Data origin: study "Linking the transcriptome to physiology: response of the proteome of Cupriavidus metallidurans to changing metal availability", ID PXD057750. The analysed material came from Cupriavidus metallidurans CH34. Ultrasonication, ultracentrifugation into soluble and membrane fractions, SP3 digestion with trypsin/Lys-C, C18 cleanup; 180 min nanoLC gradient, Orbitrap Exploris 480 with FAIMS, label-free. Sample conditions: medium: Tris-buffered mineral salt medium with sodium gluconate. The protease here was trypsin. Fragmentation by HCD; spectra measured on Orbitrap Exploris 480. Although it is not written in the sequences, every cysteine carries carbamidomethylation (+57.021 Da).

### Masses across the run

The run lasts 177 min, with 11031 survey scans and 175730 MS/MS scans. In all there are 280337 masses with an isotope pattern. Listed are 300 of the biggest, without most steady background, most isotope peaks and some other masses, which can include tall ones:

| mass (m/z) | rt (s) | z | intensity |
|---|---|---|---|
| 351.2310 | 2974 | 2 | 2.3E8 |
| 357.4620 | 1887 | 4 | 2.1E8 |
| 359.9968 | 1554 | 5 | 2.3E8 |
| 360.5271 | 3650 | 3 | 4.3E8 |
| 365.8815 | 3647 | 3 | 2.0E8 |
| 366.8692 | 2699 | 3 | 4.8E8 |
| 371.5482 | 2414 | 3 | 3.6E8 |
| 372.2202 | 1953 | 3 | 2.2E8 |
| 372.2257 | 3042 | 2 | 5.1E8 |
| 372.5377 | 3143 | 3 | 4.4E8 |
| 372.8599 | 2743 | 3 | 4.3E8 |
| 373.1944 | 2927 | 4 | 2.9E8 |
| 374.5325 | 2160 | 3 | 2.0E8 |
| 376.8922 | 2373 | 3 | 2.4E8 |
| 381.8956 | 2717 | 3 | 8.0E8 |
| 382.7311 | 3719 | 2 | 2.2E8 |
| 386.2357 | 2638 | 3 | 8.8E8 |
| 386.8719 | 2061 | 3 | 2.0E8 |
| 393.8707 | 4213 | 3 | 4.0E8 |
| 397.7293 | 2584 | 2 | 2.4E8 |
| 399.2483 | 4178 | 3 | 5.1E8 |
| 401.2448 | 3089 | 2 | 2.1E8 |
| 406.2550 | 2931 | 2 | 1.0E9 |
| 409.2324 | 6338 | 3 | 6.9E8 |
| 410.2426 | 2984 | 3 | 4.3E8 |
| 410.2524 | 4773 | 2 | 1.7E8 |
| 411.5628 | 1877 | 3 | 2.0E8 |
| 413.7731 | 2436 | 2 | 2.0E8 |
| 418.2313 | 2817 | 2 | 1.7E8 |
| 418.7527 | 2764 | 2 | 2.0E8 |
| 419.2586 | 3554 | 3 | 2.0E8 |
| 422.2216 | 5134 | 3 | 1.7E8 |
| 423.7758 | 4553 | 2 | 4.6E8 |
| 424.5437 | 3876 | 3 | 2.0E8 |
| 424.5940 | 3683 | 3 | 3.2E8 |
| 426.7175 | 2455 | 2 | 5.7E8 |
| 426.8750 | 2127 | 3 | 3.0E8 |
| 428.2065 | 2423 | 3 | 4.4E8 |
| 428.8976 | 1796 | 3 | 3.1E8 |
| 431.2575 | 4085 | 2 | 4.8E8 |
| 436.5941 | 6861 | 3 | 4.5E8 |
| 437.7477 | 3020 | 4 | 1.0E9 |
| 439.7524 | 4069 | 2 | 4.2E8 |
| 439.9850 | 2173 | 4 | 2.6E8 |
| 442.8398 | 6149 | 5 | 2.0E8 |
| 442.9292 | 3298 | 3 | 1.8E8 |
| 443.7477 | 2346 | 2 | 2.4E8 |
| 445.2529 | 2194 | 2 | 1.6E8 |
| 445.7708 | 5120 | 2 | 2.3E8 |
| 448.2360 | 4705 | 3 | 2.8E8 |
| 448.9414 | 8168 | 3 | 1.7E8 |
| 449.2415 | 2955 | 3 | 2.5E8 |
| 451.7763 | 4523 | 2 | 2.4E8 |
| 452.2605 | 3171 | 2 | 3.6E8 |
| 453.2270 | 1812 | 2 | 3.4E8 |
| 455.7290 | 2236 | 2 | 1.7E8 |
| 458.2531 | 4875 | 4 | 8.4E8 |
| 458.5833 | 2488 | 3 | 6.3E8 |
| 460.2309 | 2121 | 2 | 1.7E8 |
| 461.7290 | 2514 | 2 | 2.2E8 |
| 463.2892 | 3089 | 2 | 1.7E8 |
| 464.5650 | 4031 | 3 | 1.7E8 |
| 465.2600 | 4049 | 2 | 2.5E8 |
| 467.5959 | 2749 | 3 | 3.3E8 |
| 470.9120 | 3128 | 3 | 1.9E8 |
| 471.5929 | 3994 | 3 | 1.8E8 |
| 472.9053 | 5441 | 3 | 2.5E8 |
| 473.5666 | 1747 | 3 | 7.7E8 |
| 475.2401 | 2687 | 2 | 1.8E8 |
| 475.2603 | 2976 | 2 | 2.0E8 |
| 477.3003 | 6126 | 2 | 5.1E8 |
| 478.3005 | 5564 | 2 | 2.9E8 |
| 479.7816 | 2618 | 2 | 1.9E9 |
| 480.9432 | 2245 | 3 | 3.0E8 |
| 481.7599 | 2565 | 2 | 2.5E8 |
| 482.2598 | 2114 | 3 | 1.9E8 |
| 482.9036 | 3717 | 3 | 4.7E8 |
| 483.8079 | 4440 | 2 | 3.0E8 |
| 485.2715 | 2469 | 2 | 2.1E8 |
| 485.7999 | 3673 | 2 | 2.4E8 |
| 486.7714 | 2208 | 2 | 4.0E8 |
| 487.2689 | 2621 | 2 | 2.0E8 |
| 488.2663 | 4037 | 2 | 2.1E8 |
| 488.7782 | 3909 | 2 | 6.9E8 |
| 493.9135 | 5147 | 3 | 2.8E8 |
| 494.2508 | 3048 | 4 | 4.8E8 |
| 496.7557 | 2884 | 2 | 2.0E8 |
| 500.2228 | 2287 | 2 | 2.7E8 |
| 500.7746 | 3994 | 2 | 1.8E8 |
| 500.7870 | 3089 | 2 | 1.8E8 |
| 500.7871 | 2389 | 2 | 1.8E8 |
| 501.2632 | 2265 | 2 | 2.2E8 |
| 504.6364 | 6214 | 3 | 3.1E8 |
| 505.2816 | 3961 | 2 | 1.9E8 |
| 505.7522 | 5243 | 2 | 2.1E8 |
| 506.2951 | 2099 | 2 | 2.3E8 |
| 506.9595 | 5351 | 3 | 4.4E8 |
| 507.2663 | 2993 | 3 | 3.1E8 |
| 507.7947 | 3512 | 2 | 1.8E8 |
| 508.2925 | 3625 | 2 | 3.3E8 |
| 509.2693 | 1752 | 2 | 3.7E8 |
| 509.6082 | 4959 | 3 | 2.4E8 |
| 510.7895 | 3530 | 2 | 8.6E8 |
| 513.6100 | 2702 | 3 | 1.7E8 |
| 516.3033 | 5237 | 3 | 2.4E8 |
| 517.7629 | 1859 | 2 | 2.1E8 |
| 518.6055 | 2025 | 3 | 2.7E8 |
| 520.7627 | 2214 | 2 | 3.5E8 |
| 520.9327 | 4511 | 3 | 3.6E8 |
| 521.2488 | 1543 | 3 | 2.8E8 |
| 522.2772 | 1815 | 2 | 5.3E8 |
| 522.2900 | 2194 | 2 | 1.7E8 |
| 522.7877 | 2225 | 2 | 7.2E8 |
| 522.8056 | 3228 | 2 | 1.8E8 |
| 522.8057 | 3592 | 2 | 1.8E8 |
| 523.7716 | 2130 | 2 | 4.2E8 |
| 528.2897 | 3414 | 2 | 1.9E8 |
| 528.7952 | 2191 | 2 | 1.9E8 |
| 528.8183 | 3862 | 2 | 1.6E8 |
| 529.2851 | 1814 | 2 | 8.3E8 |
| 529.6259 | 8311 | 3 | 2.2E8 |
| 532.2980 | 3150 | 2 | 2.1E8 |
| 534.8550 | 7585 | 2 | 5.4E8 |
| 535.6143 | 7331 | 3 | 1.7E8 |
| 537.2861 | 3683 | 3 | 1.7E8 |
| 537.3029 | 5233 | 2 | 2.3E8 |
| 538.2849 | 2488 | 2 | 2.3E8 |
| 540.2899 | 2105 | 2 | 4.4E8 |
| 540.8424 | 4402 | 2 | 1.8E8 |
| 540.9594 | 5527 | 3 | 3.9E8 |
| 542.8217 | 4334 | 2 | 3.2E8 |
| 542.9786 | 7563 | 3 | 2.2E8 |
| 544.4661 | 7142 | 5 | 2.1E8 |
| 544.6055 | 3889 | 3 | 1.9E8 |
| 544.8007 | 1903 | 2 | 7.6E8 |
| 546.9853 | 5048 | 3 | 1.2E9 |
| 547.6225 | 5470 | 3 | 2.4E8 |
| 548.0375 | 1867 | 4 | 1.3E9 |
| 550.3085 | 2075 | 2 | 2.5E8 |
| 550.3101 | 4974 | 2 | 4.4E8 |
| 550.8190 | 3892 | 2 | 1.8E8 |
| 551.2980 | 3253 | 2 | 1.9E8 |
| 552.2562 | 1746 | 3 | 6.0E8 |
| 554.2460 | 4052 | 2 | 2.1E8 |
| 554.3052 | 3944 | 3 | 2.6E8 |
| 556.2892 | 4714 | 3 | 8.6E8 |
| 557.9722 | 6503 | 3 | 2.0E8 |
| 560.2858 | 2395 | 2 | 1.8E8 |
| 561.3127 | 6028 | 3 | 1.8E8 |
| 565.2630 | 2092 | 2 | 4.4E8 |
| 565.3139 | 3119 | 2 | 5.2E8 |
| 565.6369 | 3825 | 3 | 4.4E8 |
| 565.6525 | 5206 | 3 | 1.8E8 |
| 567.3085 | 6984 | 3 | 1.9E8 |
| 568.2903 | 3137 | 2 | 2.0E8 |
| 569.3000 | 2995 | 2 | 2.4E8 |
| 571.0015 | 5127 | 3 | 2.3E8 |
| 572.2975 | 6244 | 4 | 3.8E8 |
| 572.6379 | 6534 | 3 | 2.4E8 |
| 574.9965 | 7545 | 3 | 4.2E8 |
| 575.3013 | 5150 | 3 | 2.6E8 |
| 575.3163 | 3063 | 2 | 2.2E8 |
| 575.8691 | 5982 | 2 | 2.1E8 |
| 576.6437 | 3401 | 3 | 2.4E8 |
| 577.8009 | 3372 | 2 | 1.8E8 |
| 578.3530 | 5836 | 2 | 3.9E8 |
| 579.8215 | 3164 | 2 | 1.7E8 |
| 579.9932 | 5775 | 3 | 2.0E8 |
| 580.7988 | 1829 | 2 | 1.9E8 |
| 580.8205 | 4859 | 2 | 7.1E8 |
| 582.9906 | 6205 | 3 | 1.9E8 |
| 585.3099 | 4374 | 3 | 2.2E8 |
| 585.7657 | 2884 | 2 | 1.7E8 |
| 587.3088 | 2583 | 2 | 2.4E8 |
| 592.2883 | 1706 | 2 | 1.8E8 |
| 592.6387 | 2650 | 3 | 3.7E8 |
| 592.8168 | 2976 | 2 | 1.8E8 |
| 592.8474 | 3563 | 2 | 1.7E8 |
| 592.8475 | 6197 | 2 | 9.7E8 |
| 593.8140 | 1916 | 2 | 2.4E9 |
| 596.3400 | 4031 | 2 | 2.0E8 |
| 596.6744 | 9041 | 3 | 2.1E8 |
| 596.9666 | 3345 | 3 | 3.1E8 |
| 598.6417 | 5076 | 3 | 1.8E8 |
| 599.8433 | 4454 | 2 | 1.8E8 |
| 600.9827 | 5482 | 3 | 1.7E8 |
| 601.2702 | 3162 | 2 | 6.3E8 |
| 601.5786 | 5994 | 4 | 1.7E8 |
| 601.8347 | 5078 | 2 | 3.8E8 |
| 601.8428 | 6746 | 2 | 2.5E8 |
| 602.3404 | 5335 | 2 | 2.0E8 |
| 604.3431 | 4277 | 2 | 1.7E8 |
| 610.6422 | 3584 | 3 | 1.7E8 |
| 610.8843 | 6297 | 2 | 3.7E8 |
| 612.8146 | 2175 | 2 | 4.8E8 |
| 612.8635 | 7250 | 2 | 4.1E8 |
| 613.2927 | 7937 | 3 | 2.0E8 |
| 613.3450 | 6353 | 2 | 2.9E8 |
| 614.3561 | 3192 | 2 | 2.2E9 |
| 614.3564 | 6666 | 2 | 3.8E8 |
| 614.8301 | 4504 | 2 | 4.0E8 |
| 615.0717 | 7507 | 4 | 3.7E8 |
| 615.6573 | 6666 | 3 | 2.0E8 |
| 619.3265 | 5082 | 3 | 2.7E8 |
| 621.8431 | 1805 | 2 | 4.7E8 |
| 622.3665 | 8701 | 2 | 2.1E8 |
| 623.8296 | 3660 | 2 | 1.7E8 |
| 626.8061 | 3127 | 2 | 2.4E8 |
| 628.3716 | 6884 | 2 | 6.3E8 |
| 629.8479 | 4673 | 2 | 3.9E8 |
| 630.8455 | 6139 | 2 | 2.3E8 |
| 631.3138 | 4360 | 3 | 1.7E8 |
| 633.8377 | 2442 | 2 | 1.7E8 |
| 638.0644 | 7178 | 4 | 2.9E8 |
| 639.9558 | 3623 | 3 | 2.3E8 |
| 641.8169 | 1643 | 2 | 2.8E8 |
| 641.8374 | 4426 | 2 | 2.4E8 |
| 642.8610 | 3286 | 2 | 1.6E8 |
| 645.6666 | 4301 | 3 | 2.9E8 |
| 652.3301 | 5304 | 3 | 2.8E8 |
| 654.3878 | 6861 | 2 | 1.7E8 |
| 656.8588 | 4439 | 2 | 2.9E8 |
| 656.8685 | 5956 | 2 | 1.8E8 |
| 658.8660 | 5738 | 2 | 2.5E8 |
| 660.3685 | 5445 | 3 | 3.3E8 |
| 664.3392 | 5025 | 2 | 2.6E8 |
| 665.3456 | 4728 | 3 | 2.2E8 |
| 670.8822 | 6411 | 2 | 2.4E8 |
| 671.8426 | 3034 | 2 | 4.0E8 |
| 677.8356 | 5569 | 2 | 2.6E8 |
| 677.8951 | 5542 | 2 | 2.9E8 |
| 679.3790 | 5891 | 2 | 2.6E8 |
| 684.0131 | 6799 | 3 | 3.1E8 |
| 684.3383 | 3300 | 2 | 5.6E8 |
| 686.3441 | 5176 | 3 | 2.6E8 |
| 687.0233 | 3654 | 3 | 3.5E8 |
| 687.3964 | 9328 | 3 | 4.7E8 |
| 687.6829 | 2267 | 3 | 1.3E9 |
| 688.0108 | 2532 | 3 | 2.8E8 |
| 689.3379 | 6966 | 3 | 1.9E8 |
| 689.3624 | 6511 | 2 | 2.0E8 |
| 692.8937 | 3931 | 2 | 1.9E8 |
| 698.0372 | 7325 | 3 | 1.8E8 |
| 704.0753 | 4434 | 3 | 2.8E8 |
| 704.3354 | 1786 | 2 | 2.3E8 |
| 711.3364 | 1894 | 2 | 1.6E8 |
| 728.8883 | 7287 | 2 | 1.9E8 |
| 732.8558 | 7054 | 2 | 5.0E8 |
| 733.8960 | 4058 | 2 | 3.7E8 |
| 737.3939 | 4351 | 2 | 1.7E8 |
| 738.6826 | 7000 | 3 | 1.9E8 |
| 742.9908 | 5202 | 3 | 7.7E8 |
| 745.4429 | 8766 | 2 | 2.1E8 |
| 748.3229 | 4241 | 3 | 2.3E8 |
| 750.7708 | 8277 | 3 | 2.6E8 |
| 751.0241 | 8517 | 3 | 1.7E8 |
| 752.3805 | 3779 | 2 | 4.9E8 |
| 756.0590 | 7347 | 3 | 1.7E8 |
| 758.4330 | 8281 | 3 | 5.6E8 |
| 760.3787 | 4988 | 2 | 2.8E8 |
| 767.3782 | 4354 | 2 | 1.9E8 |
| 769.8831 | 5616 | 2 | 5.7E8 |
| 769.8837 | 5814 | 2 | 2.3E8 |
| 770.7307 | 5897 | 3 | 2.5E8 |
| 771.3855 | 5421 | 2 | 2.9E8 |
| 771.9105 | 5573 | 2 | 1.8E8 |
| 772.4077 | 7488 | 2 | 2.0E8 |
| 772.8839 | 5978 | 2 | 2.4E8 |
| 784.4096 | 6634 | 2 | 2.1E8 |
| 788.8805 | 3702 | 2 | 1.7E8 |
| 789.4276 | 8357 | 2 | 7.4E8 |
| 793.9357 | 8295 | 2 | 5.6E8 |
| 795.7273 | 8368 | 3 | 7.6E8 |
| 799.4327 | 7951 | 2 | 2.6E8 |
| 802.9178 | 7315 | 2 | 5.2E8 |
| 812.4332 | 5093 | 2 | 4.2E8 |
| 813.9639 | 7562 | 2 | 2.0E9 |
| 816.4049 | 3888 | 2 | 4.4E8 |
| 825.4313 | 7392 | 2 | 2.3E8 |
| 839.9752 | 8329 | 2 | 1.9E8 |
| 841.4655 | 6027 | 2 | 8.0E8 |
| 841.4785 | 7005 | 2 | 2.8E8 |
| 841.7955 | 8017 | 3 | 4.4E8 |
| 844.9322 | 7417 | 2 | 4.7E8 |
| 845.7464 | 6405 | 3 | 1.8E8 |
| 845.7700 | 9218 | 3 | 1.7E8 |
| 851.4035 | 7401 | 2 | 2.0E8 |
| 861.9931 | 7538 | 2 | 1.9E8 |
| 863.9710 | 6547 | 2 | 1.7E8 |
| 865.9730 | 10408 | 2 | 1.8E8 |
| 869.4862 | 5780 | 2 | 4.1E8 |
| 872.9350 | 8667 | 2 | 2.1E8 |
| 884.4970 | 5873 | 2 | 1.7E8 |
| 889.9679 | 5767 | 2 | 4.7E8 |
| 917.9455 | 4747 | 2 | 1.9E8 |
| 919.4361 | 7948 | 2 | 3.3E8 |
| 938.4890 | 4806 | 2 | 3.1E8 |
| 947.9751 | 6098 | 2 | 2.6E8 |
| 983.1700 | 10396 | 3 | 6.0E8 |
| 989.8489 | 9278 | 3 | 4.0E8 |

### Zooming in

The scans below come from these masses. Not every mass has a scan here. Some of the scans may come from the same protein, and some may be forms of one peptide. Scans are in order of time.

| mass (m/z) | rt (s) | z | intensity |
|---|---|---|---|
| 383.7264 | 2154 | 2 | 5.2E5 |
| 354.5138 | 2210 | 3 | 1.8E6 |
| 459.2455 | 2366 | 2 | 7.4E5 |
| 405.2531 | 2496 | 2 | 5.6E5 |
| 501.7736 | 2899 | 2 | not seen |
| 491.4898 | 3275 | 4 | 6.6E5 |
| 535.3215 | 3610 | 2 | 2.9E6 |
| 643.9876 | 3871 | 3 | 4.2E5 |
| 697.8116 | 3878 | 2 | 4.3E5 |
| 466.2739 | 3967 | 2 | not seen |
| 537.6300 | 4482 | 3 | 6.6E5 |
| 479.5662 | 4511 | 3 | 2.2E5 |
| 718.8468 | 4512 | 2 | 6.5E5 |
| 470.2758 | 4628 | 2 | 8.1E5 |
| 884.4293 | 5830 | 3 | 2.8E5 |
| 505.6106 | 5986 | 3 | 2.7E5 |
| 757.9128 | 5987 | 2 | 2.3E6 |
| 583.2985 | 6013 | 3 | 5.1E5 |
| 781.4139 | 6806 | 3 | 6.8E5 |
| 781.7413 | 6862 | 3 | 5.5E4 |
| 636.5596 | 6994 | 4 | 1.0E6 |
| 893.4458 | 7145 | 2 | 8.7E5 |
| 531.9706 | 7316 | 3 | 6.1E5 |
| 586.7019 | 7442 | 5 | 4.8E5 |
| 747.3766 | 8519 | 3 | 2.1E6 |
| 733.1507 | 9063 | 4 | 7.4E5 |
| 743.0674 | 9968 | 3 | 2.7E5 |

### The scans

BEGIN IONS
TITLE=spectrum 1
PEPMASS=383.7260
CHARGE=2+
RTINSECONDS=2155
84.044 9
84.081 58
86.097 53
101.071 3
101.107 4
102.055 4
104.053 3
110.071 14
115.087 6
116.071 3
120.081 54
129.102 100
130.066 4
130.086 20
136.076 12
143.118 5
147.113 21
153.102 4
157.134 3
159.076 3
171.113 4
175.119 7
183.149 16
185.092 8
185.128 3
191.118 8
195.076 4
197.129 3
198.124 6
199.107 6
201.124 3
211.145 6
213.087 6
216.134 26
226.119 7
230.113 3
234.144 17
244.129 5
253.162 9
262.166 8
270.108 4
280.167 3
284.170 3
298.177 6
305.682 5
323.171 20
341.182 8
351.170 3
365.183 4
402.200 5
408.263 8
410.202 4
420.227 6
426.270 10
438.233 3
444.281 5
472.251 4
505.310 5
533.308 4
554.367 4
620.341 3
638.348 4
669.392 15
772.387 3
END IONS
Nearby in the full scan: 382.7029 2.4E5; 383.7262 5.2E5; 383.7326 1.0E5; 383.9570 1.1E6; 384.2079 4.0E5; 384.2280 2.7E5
Matched peaks: no ion series assigned
Proposed sequence: unassigned

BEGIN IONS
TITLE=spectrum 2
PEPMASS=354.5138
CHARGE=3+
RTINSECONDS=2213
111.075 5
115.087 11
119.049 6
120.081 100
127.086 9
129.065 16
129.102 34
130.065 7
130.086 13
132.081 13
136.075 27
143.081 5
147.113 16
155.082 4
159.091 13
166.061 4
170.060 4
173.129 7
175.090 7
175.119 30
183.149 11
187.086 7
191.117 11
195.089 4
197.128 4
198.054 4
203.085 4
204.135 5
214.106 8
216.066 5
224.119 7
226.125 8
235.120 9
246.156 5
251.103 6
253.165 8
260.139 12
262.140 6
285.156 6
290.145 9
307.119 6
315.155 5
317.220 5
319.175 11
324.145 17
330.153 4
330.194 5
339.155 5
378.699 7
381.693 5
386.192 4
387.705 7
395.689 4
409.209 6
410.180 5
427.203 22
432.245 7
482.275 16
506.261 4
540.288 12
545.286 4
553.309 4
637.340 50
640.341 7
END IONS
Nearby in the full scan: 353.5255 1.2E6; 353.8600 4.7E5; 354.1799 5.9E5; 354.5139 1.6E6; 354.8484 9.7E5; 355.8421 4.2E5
Matched peaks: 147.113 y1, 204.135 y2, 317.220 y3, 432.245 y4, 285.156 y5++, 640.341 y6, 386.192 y7++, 129.102 y1-H2O, 130.086 y1-NH3, 191.117 a2, 120.081 imm. F
Proposed sequence: FAAMAHDLGK as its M+1 isotope
Confidence: secure
Source protein: Multifunctional CCA protein (cca, Q1LS11)

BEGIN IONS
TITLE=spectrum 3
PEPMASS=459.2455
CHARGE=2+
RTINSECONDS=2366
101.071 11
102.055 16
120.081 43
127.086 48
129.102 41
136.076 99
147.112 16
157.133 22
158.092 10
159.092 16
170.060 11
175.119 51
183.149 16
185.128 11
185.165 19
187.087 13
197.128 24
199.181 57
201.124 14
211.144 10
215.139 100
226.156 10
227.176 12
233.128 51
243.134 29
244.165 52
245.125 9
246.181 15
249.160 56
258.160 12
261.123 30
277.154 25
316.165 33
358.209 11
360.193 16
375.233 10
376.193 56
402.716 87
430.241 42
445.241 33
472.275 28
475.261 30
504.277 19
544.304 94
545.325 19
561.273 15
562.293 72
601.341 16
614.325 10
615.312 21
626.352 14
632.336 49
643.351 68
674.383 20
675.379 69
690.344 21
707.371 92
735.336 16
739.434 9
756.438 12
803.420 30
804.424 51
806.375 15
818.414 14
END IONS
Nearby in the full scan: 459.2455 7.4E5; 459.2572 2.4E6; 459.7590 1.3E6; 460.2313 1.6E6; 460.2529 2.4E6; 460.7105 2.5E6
Matched peaks: 175.119 y1, 375.233 y3, 504.277 y4, 632.336 y5, 818.414 y6, 158.092 y1-NH3, 245.125 y2-NH3, 358.209 y3-NH3, 614.325 y5-H2O, 615.312 y5-NH3, 258.160 a2, 101.071 imm. Q, 102.055 imm. E, 159.092 imm. W
Proposed sequence: VWQELSR
Confidence: probable
Source protein: Multifunctional CCA protein (cca, Q1LS11)

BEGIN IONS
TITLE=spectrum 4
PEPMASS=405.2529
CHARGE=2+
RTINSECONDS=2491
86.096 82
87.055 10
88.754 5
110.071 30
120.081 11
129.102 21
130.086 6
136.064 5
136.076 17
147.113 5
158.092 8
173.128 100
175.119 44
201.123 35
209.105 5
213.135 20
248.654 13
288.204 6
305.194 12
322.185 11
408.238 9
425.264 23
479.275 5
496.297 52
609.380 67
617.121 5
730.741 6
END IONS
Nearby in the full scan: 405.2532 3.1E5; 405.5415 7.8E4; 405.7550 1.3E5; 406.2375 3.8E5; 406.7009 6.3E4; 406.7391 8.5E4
Matched peaks: 175.119 y1, 288.204 y2, 425.264 y3, 496.297 y4, 248.654 y4++, 609.380 y5, 305.194 y5++, 201.123 b2, 158.092 y1-NH3, 408.238 y3-NH3, 479.275 y4-NH3, 173.128 a2, 209.105 int(AH), 322.185 int(LAH), 86.096 imm. L/I, 110.071 imm. H
Proposed sequence: SLLAHLR
Confidence: secure
Source protein: Metallo-beta-lactamase-like protein (Rmet_1644, Q1LMU9)

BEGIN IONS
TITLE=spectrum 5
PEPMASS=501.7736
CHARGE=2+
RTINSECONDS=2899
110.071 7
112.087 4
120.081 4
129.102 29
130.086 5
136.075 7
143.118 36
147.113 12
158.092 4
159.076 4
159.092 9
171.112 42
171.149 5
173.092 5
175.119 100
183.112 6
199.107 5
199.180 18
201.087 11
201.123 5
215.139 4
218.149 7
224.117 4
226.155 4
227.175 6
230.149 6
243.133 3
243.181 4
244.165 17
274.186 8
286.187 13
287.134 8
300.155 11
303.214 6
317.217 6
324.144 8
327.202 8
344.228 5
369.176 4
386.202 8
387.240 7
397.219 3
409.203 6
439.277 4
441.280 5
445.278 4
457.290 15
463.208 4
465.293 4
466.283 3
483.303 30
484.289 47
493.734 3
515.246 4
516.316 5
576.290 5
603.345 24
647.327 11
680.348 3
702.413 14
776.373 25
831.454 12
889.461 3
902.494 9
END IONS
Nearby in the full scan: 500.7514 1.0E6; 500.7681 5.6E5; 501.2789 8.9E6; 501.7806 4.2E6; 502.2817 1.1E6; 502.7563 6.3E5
Matched peaks: 175.119 y1, 463.208 y3, 576.290 y4, 647.327 y5, 776.373 y6, 889.461 y7, 227.175 b2, 158.092 y1-NH3, 199.180 a2, 112.087 imm. R-NH3
Proposed sequence: LLEAICQR
Confidence: secure
Source protein: Multifunctional CCA protein (cca, Q1LS11)

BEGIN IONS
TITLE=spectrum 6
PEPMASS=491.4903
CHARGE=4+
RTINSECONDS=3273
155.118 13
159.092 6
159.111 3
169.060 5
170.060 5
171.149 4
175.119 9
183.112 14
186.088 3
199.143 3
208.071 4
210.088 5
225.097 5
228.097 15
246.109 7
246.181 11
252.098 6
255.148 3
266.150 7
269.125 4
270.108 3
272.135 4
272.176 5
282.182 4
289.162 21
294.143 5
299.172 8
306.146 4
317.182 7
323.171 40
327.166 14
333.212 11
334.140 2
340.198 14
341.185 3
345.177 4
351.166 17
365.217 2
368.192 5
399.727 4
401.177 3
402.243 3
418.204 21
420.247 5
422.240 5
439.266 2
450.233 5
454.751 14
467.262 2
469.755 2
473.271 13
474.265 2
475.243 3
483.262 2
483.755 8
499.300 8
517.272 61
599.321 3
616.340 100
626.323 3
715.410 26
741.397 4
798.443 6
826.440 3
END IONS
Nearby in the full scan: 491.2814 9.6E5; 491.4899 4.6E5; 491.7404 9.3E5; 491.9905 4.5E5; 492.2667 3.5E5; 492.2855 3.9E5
Matched peaks: 175.119 y1, 402.243 y4, 499.300 y5, 272.176 a2, 159.092 imm. W
Proposed sequence: WIFATHTHMDHSPGAVR
Confidence: uncertain
Source protein: Metallo-beta-lactamase-like protein (Rmet_1644, Q1LMU9), if the peptide is right

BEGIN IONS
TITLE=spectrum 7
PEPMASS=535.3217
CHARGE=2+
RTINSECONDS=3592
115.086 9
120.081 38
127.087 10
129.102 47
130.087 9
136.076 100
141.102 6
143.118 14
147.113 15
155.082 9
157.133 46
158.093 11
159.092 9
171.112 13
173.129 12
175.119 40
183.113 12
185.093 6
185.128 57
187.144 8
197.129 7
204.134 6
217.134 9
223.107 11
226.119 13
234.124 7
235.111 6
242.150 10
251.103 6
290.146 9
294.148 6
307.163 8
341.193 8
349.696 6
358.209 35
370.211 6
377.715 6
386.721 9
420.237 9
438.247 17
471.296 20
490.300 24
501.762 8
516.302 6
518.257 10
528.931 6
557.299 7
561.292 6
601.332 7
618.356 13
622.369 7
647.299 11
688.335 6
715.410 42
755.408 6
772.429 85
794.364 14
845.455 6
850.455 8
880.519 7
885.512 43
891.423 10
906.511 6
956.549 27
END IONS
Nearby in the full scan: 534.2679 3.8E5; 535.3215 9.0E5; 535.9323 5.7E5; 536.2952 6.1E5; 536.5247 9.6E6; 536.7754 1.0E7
Matched peaks: 175.119 y1, 490.300 y4, 618.356 y5, 715.410 y6, 358.209 y6++, 772.429 y7, 386.721 y7++, 885.512 y8, 956.549 y9, 185.128 b2, 158.093 y1-NH3, 601.332 y5-NH3, 349.696 y6-NH3++, 755.408 y7-NH3, 377.715 y7-H2O++, 157.133 a2, 127.087 int(GP-CO), 143.118 int(LG-CO), 155.082 int(GP), 171.112 int(LG), 226.119 int(PQ), 242.150 int(ALG)
Proposed sequence: IALGPQTTLR
Confidence: secure
Source protein: Metallo-beta-lactamase-like protein (Rmet_1644, Q1LMU9)

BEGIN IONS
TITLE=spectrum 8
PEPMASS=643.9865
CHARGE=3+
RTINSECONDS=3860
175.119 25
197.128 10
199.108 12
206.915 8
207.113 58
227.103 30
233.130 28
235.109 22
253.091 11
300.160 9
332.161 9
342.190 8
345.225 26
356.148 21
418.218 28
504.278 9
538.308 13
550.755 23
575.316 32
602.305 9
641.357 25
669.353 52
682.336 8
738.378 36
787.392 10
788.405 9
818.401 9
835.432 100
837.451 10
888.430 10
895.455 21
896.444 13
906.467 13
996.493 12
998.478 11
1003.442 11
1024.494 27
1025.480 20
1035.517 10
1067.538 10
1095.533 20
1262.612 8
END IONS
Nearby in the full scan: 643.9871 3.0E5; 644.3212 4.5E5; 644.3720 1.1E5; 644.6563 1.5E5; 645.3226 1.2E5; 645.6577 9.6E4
Matched peaks: 175.119 y1, 504.278 y4, 575.316 y5, 738.378 y6, 835.432 y7, 418.218 y7++, 906.467 y8, 1035.517 y9, 342.190 b3, 538.308 b5, 669.353 b6, 895.455 b8, 1024.494 b9, 1095.533 b10, 818.401 y7-NH3, 641.357 a6, 996.493 a9, 1067.538 a10, 197.128 int(PV), 199.108 int(PE-CO), 207.113 int(YA-CO), 227.103 int(PE), 235.109 int(YA), 332.161 int(APY), 356.148 int(PEE)
Proposed sequence: GQRPVMPEEAPYAEISR
Confidence: secure
Source protein: Metallo-beta-lactamase-like protein (Rmet_1644, Q1LMU9)

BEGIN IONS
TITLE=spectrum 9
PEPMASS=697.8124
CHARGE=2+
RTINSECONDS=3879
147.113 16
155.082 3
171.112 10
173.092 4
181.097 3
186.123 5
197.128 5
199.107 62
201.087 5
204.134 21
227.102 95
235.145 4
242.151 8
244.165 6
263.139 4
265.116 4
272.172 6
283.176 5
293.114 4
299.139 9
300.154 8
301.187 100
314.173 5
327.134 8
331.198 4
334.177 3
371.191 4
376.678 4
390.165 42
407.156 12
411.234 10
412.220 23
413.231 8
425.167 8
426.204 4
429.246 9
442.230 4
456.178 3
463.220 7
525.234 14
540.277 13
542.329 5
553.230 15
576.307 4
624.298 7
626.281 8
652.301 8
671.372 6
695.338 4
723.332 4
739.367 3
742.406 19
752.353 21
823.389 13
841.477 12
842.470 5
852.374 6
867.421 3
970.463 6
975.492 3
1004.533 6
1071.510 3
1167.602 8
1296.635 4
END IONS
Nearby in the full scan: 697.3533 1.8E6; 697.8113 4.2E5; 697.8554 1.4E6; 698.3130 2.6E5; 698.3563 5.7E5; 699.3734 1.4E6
Matched peaks: 272.172 y2, 540.277 y4, 752.353 y6, 376.678 y6++, 823.389 y7, 970.463 y8, 1071.510 y9, 425.167 b4, 407.156 b4-H2O, 553.230 b10-H2O++
Proposed sequence: [Gln->pyro-Glu]-QDPTFAPDHMPR
Confidence: probable
Source protein: Metallo-beta-lactamase-like protein (Rmet_1644, Q1LMU9)

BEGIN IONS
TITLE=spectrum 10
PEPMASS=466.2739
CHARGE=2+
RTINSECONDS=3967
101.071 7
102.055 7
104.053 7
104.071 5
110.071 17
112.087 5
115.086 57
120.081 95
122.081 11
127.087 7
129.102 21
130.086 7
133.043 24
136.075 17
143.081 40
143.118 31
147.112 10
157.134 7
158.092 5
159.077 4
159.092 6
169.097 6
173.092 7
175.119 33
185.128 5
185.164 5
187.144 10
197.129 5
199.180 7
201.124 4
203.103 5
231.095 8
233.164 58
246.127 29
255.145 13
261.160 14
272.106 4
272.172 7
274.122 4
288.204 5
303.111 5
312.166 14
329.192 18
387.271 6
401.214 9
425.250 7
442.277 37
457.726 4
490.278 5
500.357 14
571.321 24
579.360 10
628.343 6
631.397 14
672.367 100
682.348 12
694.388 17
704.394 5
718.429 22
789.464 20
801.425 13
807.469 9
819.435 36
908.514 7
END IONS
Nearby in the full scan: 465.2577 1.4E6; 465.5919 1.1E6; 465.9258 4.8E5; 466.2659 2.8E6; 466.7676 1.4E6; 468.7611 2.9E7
Matched peaks: 175.119 y1, 288.204 y2, 387.271 y3, 500.357 y4, 631.397 y5, 718.429 y6, 789.464 y7, 143.081 b2, 158.092 y1-NH3, 115.086 a2, 104.053 imm. M, 112.087 imm. R-NH3
Proposed sequence: AAASMLVLR
Confidence: secure
Source protein: Metallo-beta-lactamase-like protein (Rmet_1644, Q1LMU9)

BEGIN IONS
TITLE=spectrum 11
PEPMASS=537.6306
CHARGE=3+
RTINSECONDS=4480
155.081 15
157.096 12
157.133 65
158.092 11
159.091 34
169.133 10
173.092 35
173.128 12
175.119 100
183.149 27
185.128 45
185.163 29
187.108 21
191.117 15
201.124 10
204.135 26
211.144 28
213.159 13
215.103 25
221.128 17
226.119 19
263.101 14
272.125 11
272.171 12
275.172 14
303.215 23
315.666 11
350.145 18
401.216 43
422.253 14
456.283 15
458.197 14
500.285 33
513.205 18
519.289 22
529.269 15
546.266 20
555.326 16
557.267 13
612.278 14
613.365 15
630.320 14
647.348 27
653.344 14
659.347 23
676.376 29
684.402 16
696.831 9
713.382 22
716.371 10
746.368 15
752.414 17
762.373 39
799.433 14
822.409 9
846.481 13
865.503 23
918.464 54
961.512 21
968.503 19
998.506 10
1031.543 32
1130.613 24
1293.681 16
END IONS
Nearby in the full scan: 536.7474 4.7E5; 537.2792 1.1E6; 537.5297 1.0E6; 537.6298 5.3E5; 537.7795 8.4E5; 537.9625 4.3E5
Matched peaks: 175.119 y1, 401.216 y3, 500.285 y4, 613.365 y5, 684.402 y6, 799.433 y7, 456.283 b4, 713.382 b7, 998.506 b10, 158.092 y1-NH3
Proposed sequence: KIVDAGEVDALVPER
Confidence: secure
Source protein: Multifunctional CCA protein (cca, Q1LS11)

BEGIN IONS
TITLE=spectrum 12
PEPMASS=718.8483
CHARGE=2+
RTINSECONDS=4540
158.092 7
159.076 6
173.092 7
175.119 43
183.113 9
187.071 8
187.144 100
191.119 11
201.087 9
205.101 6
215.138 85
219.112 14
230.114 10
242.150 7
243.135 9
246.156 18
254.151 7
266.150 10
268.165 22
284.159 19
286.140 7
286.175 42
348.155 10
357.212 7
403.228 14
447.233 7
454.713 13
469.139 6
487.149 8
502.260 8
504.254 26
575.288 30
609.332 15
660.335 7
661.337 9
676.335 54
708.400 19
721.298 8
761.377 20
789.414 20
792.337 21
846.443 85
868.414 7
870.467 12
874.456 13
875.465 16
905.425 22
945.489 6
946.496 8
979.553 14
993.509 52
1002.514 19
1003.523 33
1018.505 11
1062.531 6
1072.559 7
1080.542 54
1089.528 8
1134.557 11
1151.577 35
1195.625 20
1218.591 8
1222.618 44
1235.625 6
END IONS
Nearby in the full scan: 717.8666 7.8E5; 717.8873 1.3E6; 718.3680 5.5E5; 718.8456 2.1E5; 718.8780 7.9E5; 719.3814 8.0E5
Matched peaks: 175.119 y1, 246.156 y2, 721.298 y6, 792.337 y7, 905.425 y8, 1018.505 y9, 1089.528 y10, 1218.591 y11, 219.112 b2, 348.155 b3, 158.092 y1-NH3, 191.119 a2
Proposed sequence: FAEALLACEADAR
Confidence: probable
Source protein: Multifunctional CCA protein (cca, Q1LS11)
Probably mixed in: TLAASFGLTAGGQSR (2+, m/z 718.88): 215.138 b2, 286.175 b3, 357.212 b4, 447.233 y4, 504.254 y5, 575.288 y6, 676.335 y7, 846.443 y9, 993.509 y10, 1080.542 y11, 1151.577 y12, 1222.618 y13

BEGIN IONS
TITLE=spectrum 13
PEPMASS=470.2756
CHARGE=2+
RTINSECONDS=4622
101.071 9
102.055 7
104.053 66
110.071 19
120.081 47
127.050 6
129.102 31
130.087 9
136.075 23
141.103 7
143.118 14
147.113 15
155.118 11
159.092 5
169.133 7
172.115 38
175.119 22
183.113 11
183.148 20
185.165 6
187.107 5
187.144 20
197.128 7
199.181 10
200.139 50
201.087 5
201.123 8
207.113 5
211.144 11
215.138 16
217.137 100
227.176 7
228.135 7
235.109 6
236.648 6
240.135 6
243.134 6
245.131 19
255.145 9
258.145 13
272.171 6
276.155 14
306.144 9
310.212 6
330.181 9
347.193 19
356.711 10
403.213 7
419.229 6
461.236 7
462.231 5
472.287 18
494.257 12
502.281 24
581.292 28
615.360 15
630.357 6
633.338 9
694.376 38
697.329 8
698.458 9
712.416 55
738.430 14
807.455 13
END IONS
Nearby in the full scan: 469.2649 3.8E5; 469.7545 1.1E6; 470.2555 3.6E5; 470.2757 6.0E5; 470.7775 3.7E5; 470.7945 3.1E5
Matched peaks: 175.119 y1, 272.171 y2, 403.213 y3, 502.281 y4, 615.360 y5, 712.416 y6, 356.711 y6++, 228.135 b2, 255.145 y2-NH3, 243.134 y4-NH3++, 200.139 a2, 310.212 int(PLV), 104.053 imm. M
Proposed sequence: NIPLVMPR
Confidence: secure
Source protein: Metallo-beta-lactamase-like protein (Rmet_1644, Q1LMU9)
Probably mixed in: MLLSFAEK (2+, m/z 469.75): 147.113 y1, 245.131 b2, 276.155 y2, 347.193 y3, 494.257 y4, 581.292 y5, 694.376 y6, 807.455 y7

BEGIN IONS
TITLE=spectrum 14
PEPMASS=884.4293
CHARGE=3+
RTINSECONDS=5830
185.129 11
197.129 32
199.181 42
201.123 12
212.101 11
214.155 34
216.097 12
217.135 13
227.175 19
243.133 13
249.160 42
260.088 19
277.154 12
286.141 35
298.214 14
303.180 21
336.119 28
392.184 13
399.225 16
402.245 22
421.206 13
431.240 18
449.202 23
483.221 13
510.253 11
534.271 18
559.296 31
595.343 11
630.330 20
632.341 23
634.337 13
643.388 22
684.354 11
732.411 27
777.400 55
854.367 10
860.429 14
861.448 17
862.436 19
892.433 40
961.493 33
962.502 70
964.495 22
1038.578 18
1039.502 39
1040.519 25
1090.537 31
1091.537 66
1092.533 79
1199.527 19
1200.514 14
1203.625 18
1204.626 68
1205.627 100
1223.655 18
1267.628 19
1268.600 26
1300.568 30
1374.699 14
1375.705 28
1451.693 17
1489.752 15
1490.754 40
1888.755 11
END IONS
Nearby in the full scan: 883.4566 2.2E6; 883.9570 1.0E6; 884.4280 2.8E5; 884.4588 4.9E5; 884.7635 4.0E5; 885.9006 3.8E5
Matched peaks: 303.180 y2, 431.240 y3, 559.296 y4, 630.330 y5, 777.400 y6, 892.433 y7, 1039.502 y8, 1199.527 y9, 1300.568 y10, 227.175 b2, 1038.578 b9, 1223.655 b11, 1205.627 b11-H2O, 199.181 a2
Proposed sequence: ILQSIAHFQNAQTCFDFAQQQR
Confidence: secure
Source protein: Metallo-beta-lactamase-like protein (Rmet_1644, Q1LMU9)
Probably mixed in: IYDGLLETEVTEVQR (2+, m/z 882.95): 277.154 b2, 392.184 b3, 402.245 y3, 449.202 b4, 632.341 y5, 961.493 y8, 1090.537 y9, 1203.625 y10

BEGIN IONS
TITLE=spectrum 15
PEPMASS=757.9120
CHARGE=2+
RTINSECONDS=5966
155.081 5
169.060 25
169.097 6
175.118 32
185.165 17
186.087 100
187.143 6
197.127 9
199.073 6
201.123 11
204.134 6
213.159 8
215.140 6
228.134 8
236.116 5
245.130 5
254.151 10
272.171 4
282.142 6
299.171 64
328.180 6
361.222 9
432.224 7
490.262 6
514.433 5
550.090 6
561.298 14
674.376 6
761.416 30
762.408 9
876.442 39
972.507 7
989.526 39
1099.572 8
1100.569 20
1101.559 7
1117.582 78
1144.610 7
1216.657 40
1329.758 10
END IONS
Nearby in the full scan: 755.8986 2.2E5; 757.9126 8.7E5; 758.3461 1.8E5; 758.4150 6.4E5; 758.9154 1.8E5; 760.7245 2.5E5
Matched peaks: 175.118 y1, 361.222 y3, 490.262 y4, 561.298 y5, 674.376 y6, 761.416 y7, 876.442 y8, 989.526 y9, 1117.582 y10, 1216.657 y11, 186.087 b2, 299.171 b3, 972.507 y9-NH3, 1099.572 y10-H2O, 1100.569 y10-NH3, 169.060 b2-NH3, 282.142 b3-NH3, 185.165 int(LV-CO), 201.123 int(SL), 213.159 int(LV), 228.134 int(VQ)
Proposed sequence: GQLVQLDSLAESVR
Confidence: secure
Source protein: Metallo-beta-lactamase-like protein (Rmet_1644, Q1LMU9)

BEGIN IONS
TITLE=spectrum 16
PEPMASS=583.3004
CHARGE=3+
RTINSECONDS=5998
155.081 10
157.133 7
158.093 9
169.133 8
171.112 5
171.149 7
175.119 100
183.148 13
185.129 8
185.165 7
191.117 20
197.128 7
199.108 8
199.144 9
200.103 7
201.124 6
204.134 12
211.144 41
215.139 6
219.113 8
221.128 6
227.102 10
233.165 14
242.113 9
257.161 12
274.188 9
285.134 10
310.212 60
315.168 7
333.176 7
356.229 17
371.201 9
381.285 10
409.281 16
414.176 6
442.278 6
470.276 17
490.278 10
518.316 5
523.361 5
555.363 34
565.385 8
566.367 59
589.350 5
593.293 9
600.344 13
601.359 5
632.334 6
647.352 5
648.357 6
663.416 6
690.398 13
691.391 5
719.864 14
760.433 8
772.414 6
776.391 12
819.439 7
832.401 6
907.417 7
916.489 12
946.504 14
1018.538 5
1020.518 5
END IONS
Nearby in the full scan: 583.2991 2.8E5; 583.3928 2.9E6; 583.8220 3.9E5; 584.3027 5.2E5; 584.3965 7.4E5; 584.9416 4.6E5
Matched peaks: 175.119 y1, 490.278 y4, 589.350 y5, 690.398 y6, 819.439 y7, 916.489 y8, 285.134 b2, 414.176 b3, 832.401 b7, 158.093 y1-NH3
Proposed sequence: FHEFTVAPETVALMR
Confidence: secure
Source protein: Multifunctional CCA protein (cca, Q1LS11)

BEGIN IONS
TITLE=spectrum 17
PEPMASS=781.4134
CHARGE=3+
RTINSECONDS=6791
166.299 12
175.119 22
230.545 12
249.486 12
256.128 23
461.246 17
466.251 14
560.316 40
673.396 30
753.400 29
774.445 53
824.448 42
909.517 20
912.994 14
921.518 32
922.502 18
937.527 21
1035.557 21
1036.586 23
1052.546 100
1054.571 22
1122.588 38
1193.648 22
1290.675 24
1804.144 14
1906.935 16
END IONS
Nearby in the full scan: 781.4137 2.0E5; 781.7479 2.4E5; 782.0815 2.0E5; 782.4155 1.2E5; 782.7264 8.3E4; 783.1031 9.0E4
Matched peaks: 175.119 y1, 461.246 y4, 560.316 y5, 673.396 y6, 774.445 y7, 921.518 y8, 1035.557 y9, 1122.588 y10, 1193.648 y11, 1290.675 y12, 753.400 b6, 824.448 b7, 937.527 b8, 1052.546 b9, 256.128 int(PAS)
Proposed sequence: WLRPAEAIDPASNFTLVNATR
Confidence: secure
Source protein: Metallo-beta-lactamase-like protein (Rmet_1644, Q1LMU9)

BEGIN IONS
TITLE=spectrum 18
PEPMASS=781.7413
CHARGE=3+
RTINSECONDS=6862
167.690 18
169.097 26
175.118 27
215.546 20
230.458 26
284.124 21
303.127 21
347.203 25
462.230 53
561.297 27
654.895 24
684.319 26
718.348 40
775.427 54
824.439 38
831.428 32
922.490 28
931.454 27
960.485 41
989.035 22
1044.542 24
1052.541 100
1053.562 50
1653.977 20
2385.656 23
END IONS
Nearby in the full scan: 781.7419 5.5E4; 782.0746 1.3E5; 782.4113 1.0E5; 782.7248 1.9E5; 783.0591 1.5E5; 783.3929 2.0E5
Against scan 17, the neutral mass is about 0.98 Da heavier. Shared peaks include scan 17's b7, b9 and y1. Shifted by that mass: that scan's y4 to 462.230, y5 to 561.297, y7 to 775.427, y8 to 922.490.
Matched peaks: 175.118 y1, 347.203 y3, 462.230 y4, 561.297 y5, 775.427 y7, 922.490 y8, 824.439 b7, 1052.541 b9, 169.097 int(PA), 284.124 int(DPA)
Proposed sequence: WLRPAEAIDPASNFTLVN[Deamidated]ATR
Confidence: probable
Source protein: Metallo-beta-lactamase-like protein (Rmet_1644, Q1LMU9)

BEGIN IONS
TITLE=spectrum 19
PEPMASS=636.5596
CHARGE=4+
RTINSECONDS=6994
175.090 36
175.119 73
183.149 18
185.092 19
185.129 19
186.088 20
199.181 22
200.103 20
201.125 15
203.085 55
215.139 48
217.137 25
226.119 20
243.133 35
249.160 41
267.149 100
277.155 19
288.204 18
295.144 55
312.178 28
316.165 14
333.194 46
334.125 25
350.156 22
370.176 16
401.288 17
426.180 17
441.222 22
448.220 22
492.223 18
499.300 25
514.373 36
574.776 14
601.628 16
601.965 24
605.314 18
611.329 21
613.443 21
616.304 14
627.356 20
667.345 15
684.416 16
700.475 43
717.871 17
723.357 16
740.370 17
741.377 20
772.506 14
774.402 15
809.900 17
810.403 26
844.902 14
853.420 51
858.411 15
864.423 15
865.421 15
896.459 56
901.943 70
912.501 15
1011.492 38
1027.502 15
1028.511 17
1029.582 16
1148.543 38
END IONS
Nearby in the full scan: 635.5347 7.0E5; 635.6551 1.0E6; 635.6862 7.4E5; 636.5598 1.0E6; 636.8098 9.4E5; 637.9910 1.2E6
Matched peaks: 175.119 y1, 312.178 y2, 441.222 y3, 611.329 y5, 740.370 y6, 896.459 y8, 1011.492 y9, 1148.543 y10, 574.776 y10++, 809.900 y15++, 853.420 y16++, 901.943 y17++, 601.628 y17+++, 295.144 b2, 426.180 b3, 844.902 y16-NH3++, 267.149 a2, 334.125 int(MAM), 350.156 int(FMA), 601.965 y17+++ isotope, 810.403 y15++ isotope
Proposed sequence: FFMAMLPSGQTALHDGVEAVEHR
Confidence: secure
Source protein: Metallo-beta-lactamase-like protein (Rmet_1644, Q1LMU9)

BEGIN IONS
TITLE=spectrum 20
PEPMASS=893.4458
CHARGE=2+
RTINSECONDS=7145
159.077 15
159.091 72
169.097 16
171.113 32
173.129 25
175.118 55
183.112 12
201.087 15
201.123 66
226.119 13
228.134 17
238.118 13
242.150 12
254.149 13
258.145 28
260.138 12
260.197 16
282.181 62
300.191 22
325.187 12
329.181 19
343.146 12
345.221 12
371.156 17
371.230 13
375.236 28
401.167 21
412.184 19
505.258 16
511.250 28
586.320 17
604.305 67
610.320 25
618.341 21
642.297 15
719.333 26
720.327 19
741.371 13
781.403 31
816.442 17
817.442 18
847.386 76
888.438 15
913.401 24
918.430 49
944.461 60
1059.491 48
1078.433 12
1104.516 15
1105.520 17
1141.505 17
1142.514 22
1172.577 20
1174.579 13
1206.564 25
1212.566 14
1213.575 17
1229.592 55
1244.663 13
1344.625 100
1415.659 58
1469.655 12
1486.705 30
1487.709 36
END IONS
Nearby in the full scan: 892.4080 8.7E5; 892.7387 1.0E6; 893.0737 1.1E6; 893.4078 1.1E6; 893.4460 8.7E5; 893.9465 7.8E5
Matched peaks: 175.118 y1, 345.221 y3, 505.258 y4, 618.341 y5, 781.403 y6, 944.461 y7, 1059.491 y8, 1172.577 y9, 1229.592 y10, 1344.625 y11, 1415.659 y12, 1486.705 y13, 201.123 b2, 300.191 b3, 371.230 b4, 1212.566 y10-NH3, 183.112 b2-H2O, 282.181 b3-H2O, 173.129 a2, 171.113 int(VA), 242.150 int(VAA), 258.145 int(SVA), 329.181 int(SVAA), 401.167 int(N[Deamidated]GLD), 1213.575 y10-NH3 isotope, 1487.709 y13 isotope
Proposed sequence: LSVAAN[Deamidated]GLDYYLCAVR
Confidence: secure
Source protein: Metallo-beta-lactamase-like protein (Rmet_1644, Q1LMU9)

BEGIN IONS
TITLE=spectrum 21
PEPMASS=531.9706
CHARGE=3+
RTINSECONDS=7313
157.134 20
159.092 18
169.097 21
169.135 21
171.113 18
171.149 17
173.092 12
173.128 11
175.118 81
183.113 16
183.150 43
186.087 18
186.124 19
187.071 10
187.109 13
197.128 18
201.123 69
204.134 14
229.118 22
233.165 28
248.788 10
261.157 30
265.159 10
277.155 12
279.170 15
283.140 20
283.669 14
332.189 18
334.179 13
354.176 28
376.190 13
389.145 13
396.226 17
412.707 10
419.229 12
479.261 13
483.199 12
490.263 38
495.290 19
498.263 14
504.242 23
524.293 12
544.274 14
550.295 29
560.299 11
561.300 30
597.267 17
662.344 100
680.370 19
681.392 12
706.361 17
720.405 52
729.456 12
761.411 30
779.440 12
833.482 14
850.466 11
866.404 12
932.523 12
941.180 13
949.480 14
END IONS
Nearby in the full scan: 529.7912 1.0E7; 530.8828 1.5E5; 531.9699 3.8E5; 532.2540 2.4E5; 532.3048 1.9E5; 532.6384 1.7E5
Matched peaks: 175.118 y1, 490.263 y4, 561.300 y5, 662.344 y6, 761.411 y7, 283.140 b4, 354.176 b5, 550.295 b7, 720.405 b9, 833.482 b10, 544.274 y5-NH3
Proposed sequence: AAT[Dehydrated]GAPVIGLVTAVTDR
Confidence: favoured
Source protein: Metallo-beta-lactamase-like protein (Rmet_1644, Q1LMU9), if the peptide is right

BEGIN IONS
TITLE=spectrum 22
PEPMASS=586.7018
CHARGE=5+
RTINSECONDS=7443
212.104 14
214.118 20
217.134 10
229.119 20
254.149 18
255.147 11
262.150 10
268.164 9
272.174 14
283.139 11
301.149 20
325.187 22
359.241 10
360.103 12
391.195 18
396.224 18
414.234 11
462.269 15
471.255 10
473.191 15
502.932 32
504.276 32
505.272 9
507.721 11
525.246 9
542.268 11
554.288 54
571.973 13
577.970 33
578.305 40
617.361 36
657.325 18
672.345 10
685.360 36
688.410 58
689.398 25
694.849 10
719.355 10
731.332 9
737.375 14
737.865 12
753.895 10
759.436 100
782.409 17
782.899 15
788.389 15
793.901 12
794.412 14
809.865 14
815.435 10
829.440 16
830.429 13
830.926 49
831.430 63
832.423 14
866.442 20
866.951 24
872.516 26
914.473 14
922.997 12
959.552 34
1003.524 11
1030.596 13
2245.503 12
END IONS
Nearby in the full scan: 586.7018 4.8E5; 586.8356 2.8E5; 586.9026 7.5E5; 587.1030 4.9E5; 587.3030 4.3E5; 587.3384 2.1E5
Matched peaks: 359.241 y3, 685.360 y12++, 753.895 y13++, 502.932 y13+++, 782.409 y14++, 830.926 y15++, 554.288 y15+++, 866.442 y16++, 577.970 y16+++, 922.997 y17++, 229.119 y4-NH3++, 914.473 y17-NH3++, 360.103 int(DED), 473.191 int(LDED), 578.305 y16+++ isotope, 831.430 y15++ isotope, 866.951 y16++ isotope
Proposed sequence: ALLDEDIEWIAPGHGFLMGRPHDAIR
Confidence: probable
Source protein: Metallo-beta-lactamase-like protein (Rmet_1644, Q1LMU9)

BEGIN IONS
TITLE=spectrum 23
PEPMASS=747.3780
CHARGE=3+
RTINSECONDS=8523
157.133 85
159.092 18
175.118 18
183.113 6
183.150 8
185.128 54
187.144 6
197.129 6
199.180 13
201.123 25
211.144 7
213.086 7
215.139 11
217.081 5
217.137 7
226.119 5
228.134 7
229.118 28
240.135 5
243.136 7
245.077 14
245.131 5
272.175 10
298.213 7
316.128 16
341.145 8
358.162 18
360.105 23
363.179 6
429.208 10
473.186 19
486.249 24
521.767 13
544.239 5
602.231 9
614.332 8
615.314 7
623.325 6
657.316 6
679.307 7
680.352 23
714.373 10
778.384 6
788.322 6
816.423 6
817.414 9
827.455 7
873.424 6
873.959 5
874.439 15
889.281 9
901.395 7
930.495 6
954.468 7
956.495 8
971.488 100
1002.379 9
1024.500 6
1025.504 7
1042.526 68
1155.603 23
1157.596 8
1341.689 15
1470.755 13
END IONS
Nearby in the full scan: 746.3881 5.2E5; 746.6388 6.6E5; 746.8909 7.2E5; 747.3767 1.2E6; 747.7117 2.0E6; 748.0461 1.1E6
Matched peaks: 175.118 y1, 363.179 y3, 623.325 y5, 680.352 y6, 817.414 y7, 874.439 y8, 971.488 y9, 486.249 y9++, 1042.526 y10, 521.767 y10++, 1155.603 y11, 1341.689 y12, 1470.755 y13, 185.128 b2, 298.213 b3, 657.316 b6, 429.208 y8-NH3++, 954.468 y9-NH3, 1025.504 y10-NH3, 1024.500 b19-H2O++, 157.133 a2, 201.123 int(LD-CO), 215.139 int(IE-CO), 217.081 int(DE-CO), 217.137 int(LM-CO), 226.119 int(APG), 229.118 int(LD), 243.136 int(IE), 245.077 int(DE), 245.131 int(LM), 316.128 int(EW), 358.162 int(LDE), 360.105 int(DED), 473.186 int(LDED), 544.239 int(DIEW), 159.092 imm. W
Proposed sequence: ALLDEDIEWIAPGHGFLMGR
Confidence: secure
Source protein: Metallo-beta-lactamase-like protein (Rmet_1644, Q1LMU9)

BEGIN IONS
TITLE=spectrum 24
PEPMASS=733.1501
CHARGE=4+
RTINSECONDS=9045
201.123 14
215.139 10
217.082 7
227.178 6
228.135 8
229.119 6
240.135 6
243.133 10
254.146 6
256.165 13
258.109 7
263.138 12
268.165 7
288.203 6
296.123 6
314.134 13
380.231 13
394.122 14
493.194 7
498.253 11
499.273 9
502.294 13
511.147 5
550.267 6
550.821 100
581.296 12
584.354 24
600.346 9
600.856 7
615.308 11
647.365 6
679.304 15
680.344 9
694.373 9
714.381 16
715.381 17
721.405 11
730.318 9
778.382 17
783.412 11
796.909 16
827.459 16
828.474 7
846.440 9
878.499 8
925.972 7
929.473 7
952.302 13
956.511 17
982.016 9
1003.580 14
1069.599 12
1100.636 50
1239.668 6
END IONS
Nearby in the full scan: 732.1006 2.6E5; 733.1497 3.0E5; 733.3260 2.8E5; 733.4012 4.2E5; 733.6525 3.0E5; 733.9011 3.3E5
Matched peaks: 584.354 y5, 721.405 y6, 1003.580 y9, 502.294 y9++, 1100.636 y10, 550.821 y10++, 600.346 y11++, 715.381 y13++, 796.909 y14++, 846.440 y15++, 982.016 y18++, 256.165 b3, 201.123 int(DL-CO), 215.139 int(TL), 217.082 int(TD), 227.178 int(LL), 229.119 int(DL), 263.138 int(VY), 296.123 int(PTD-H2O), 314.134 int(PTD), 380.231 int(PPGK), 394.122 int(YDD), 493.194 int(VYDD), 498.253 int(PTDLA)
Proposed sequence: ALAPTDLATLLASVYDDVPPGKHPIAQR
Confidence: probable
Source protein: Metallo-beta-lactamase-like protein (Rmet_1644, Q1LMU9)

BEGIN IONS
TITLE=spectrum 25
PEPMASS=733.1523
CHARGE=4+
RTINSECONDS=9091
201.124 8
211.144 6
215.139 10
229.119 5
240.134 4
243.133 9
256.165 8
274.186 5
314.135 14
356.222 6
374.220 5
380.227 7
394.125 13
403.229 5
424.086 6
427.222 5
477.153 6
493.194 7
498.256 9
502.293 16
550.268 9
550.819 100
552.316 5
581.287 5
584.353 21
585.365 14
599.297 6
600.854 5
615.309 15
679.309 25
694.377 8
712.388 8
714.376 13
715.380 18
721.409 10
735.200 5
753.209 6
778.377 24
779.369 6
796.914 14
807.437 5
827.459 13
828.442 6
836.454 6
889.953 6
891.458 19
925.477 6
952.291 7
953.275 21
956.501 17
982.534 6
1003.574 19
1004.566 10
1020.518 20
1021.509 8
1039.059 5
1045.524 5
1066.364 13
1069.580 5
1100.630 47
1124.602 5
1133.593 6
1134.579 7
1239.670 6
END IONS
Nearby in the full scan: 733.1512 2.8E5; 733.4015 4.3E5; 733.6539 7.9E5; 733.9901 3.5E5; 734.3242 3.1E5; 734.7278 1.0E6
Same precursor as scan 24. Shared peaks include that scan's y5, y6, y9, y9++, y10, y10++, y13++ and y14++.
Matched peaks: 374.220 y3, 584.353 y5, 721.409 y6, 1003.574 y9, 502.293 y9++, 1100.630 y10, 550.819 y10++, 715.380 y13++, 796.914 y14++, 889.953 y16++, 925.477 y17++, 1124.602 y21++, 256.165 b3, 836.454 b9-H2O, 314.135 int(PTD), 380.227 int(PPGK), 394.125 int(YDD), 493.194 int(VYDD), 498.256 int(PTDLA)
Proposed sequence: ALAPTDLATLLASVYDDVPPGKHPIAQR
Confidence: probable
Source protein: Metallo-beta-lactamase-like protein (Rmet_1644, Q1LMU9)

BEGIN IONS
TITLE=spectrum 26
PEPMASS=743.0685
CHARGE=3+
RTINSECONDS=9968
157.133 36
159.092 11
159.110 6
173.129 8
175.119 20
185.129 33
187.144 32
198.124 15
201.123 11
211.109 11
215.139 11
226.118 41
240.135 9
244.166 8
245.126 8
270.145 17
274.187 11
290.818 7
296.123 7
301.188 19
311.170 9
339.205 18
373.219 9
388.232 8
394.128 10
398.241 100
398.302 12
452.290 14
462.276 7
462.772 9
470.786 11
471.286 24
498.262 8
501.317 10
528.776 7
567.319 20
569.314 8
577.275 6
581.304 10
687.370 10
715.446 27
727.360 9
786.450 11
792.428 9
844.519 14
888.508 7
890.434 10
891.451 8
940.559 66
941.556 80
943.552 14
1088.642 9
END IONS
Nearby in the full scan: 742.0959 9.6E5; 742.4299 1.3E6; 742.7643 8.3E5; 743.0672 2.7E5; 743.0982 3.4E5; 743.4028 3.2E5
Matched peaks: 301.188 y3, 398.241 y4, 727.360 y7, 890.434 y8, 687.370 y13++, 185.129 b2, 157.133 a2, 270.145 int(APT), 394.128 int(YDD)
Proposed sequence: ALAPTDLATLLASVYDDVPPGK
Confidence: favoured
Source protein: Metallo-beta-lactamase-like protein (Rmet_1644, Q1LMU9), if the peptide is right
Probably mixed in: TLPQLLDGVSLFPQTLINVR (3+, m/z 742.10): 175.119 y1, 215.139 b2, 274.187 y2, 388.232 y3, 501.317 y4, 715.446 y6, 940.559 y8

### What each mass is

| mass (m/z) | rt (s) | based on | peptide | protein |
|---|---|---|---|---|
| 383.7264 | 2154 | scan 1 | not assigned | - |
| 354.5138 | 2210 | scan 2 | FAAMAHDLGK as its M+1 isotope | cca |
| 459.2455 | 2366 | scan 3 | VWQELSR | cca |
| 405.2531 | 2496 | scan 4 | SLLAHLR | Metallo-beta-lactamase-like protein (Q1LMU9) |
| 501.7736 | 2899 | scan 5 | LLEAICQR | cca |
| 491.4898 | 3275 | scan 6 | WIFATHTHMDHSPGAVR (uncertain) | Metallo-beta-lactamase-like protein (Q1LMU9), if the peptide is right |
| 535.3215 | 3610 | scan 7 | IALGPQTTLR | Metallo-beta-lactamase-like protein (Q1LMU9) |
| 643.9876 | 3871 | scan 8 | GQRPVMPEEAPYAEISR | Metallo-beta-lactamase-like protein (Q1LMU9) |
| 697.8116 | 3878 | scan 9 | [Gln->pyro-Glu]-QDPTFAPDHMPR | Metallo-beta-lactamase-like protein (Q1LMU9) |
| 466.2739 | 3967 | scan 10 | AAASMLVLR | Metallo-beta-lactamase-like protein (Q1LMU9) |
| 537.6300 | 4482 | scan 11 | KIVDAGEVDALVPER | cca |
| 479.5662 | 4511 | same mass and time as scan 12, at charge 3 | FAEALLACEADAR | cca |
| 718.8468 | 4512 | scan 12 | FAEALLACEADAR | cca |
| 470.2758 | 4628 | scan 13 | NIPLVMPR | Metallo-beta-lactamase-like protein (Q1LMU9) |
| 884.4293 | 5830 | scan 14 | ILQSIAHFQNAQTCFDFAQQQR | Metallo-beta-lactamase-like protein (Q1LMU9) |
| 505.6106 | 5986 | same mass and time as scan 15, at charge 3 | GQLVQLDSLAESVR | Metallo-beta-lactamase-like protein (Q1LMU9) |
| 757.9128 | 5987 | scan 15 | GQLVQLDSLAESVR | Metallo-beta-lactamase-like protein (Q1LMU9) |
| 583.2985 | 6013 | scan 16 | FHEFTVAPETVALMR | cca |
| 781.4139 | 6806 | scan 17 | WLRPAEAIDPASNFTLVNATR | Metallo-beta-lactamase-like protein (Q1LMU9) |
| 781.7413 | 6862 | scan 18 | WLRPAEAIDPASNFTLVN[Deamidated]ATR | Metallo-beta-lactamase-like protein (Q1LMU9) |
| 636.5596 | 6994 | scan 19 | FFMAMLPSGQTALHDGVEAVEHR | Metallo-beta-lactamase-like protein (Q1LMU9) |
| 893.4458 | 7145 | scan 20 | LSVAAN[Deamidated]GLDYYLCAVR | Metallo-beta-lactamase-like protein (Q1LMU9) |
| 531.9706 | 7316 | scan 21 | AAT[Dehydrated]GAPVIGLVTAVTDR (uncertain) | Metallo-beta-lactamase-like protein (Q1LMU9), if the peptide is right |
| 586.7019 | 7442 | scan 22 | ALLDEDIEWIAPGHGFLMGRPHDAIR | Metallo-beta-lactamase-like protein (Q1LMU9) |
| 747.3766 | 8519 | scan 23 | ALLDEDIEWIAPGHGFLMGR | Metallo-beta-lactamase-like protein (Q1LMU9) |
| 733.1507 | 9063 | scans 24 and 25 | ALAPTDLATLLASVYDDVPPGKHPIAQR | Metallo-beta-lactamase-like protein (Q1LMU9) |
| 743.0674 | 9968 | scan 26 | ALAPTDLATLLASVYDDVPPGK (uncertain) | Metallo-beta-lactamase-like protein (Q1LMU9), if the peptide is right |

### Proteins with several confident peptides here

- Scans 2, 3, 5, 11, 12 and 16: 6 peptides of Multifunctional CCA protein (cca, Q1LS11). These scans cover residues 151-187, 254-263, 284-291 and 339-351 of its 414 residues.
- Scans 4, 7, 8, 9, 10, 13, 14, 15, 17, 18, 19, 20, 22, 23, 24 and 25: 14 peptides of Metallo-beta-lactamase-like protein (Rmet_1644, Q1LMU9). These scans cover residues 20-28, 83-98, 114-127, 177-220, 222-251, 258-274, 389-400, 405-414, 466-491 and 510-544 of its 566 residues. Scans 6, 21 and 26 may belong here too.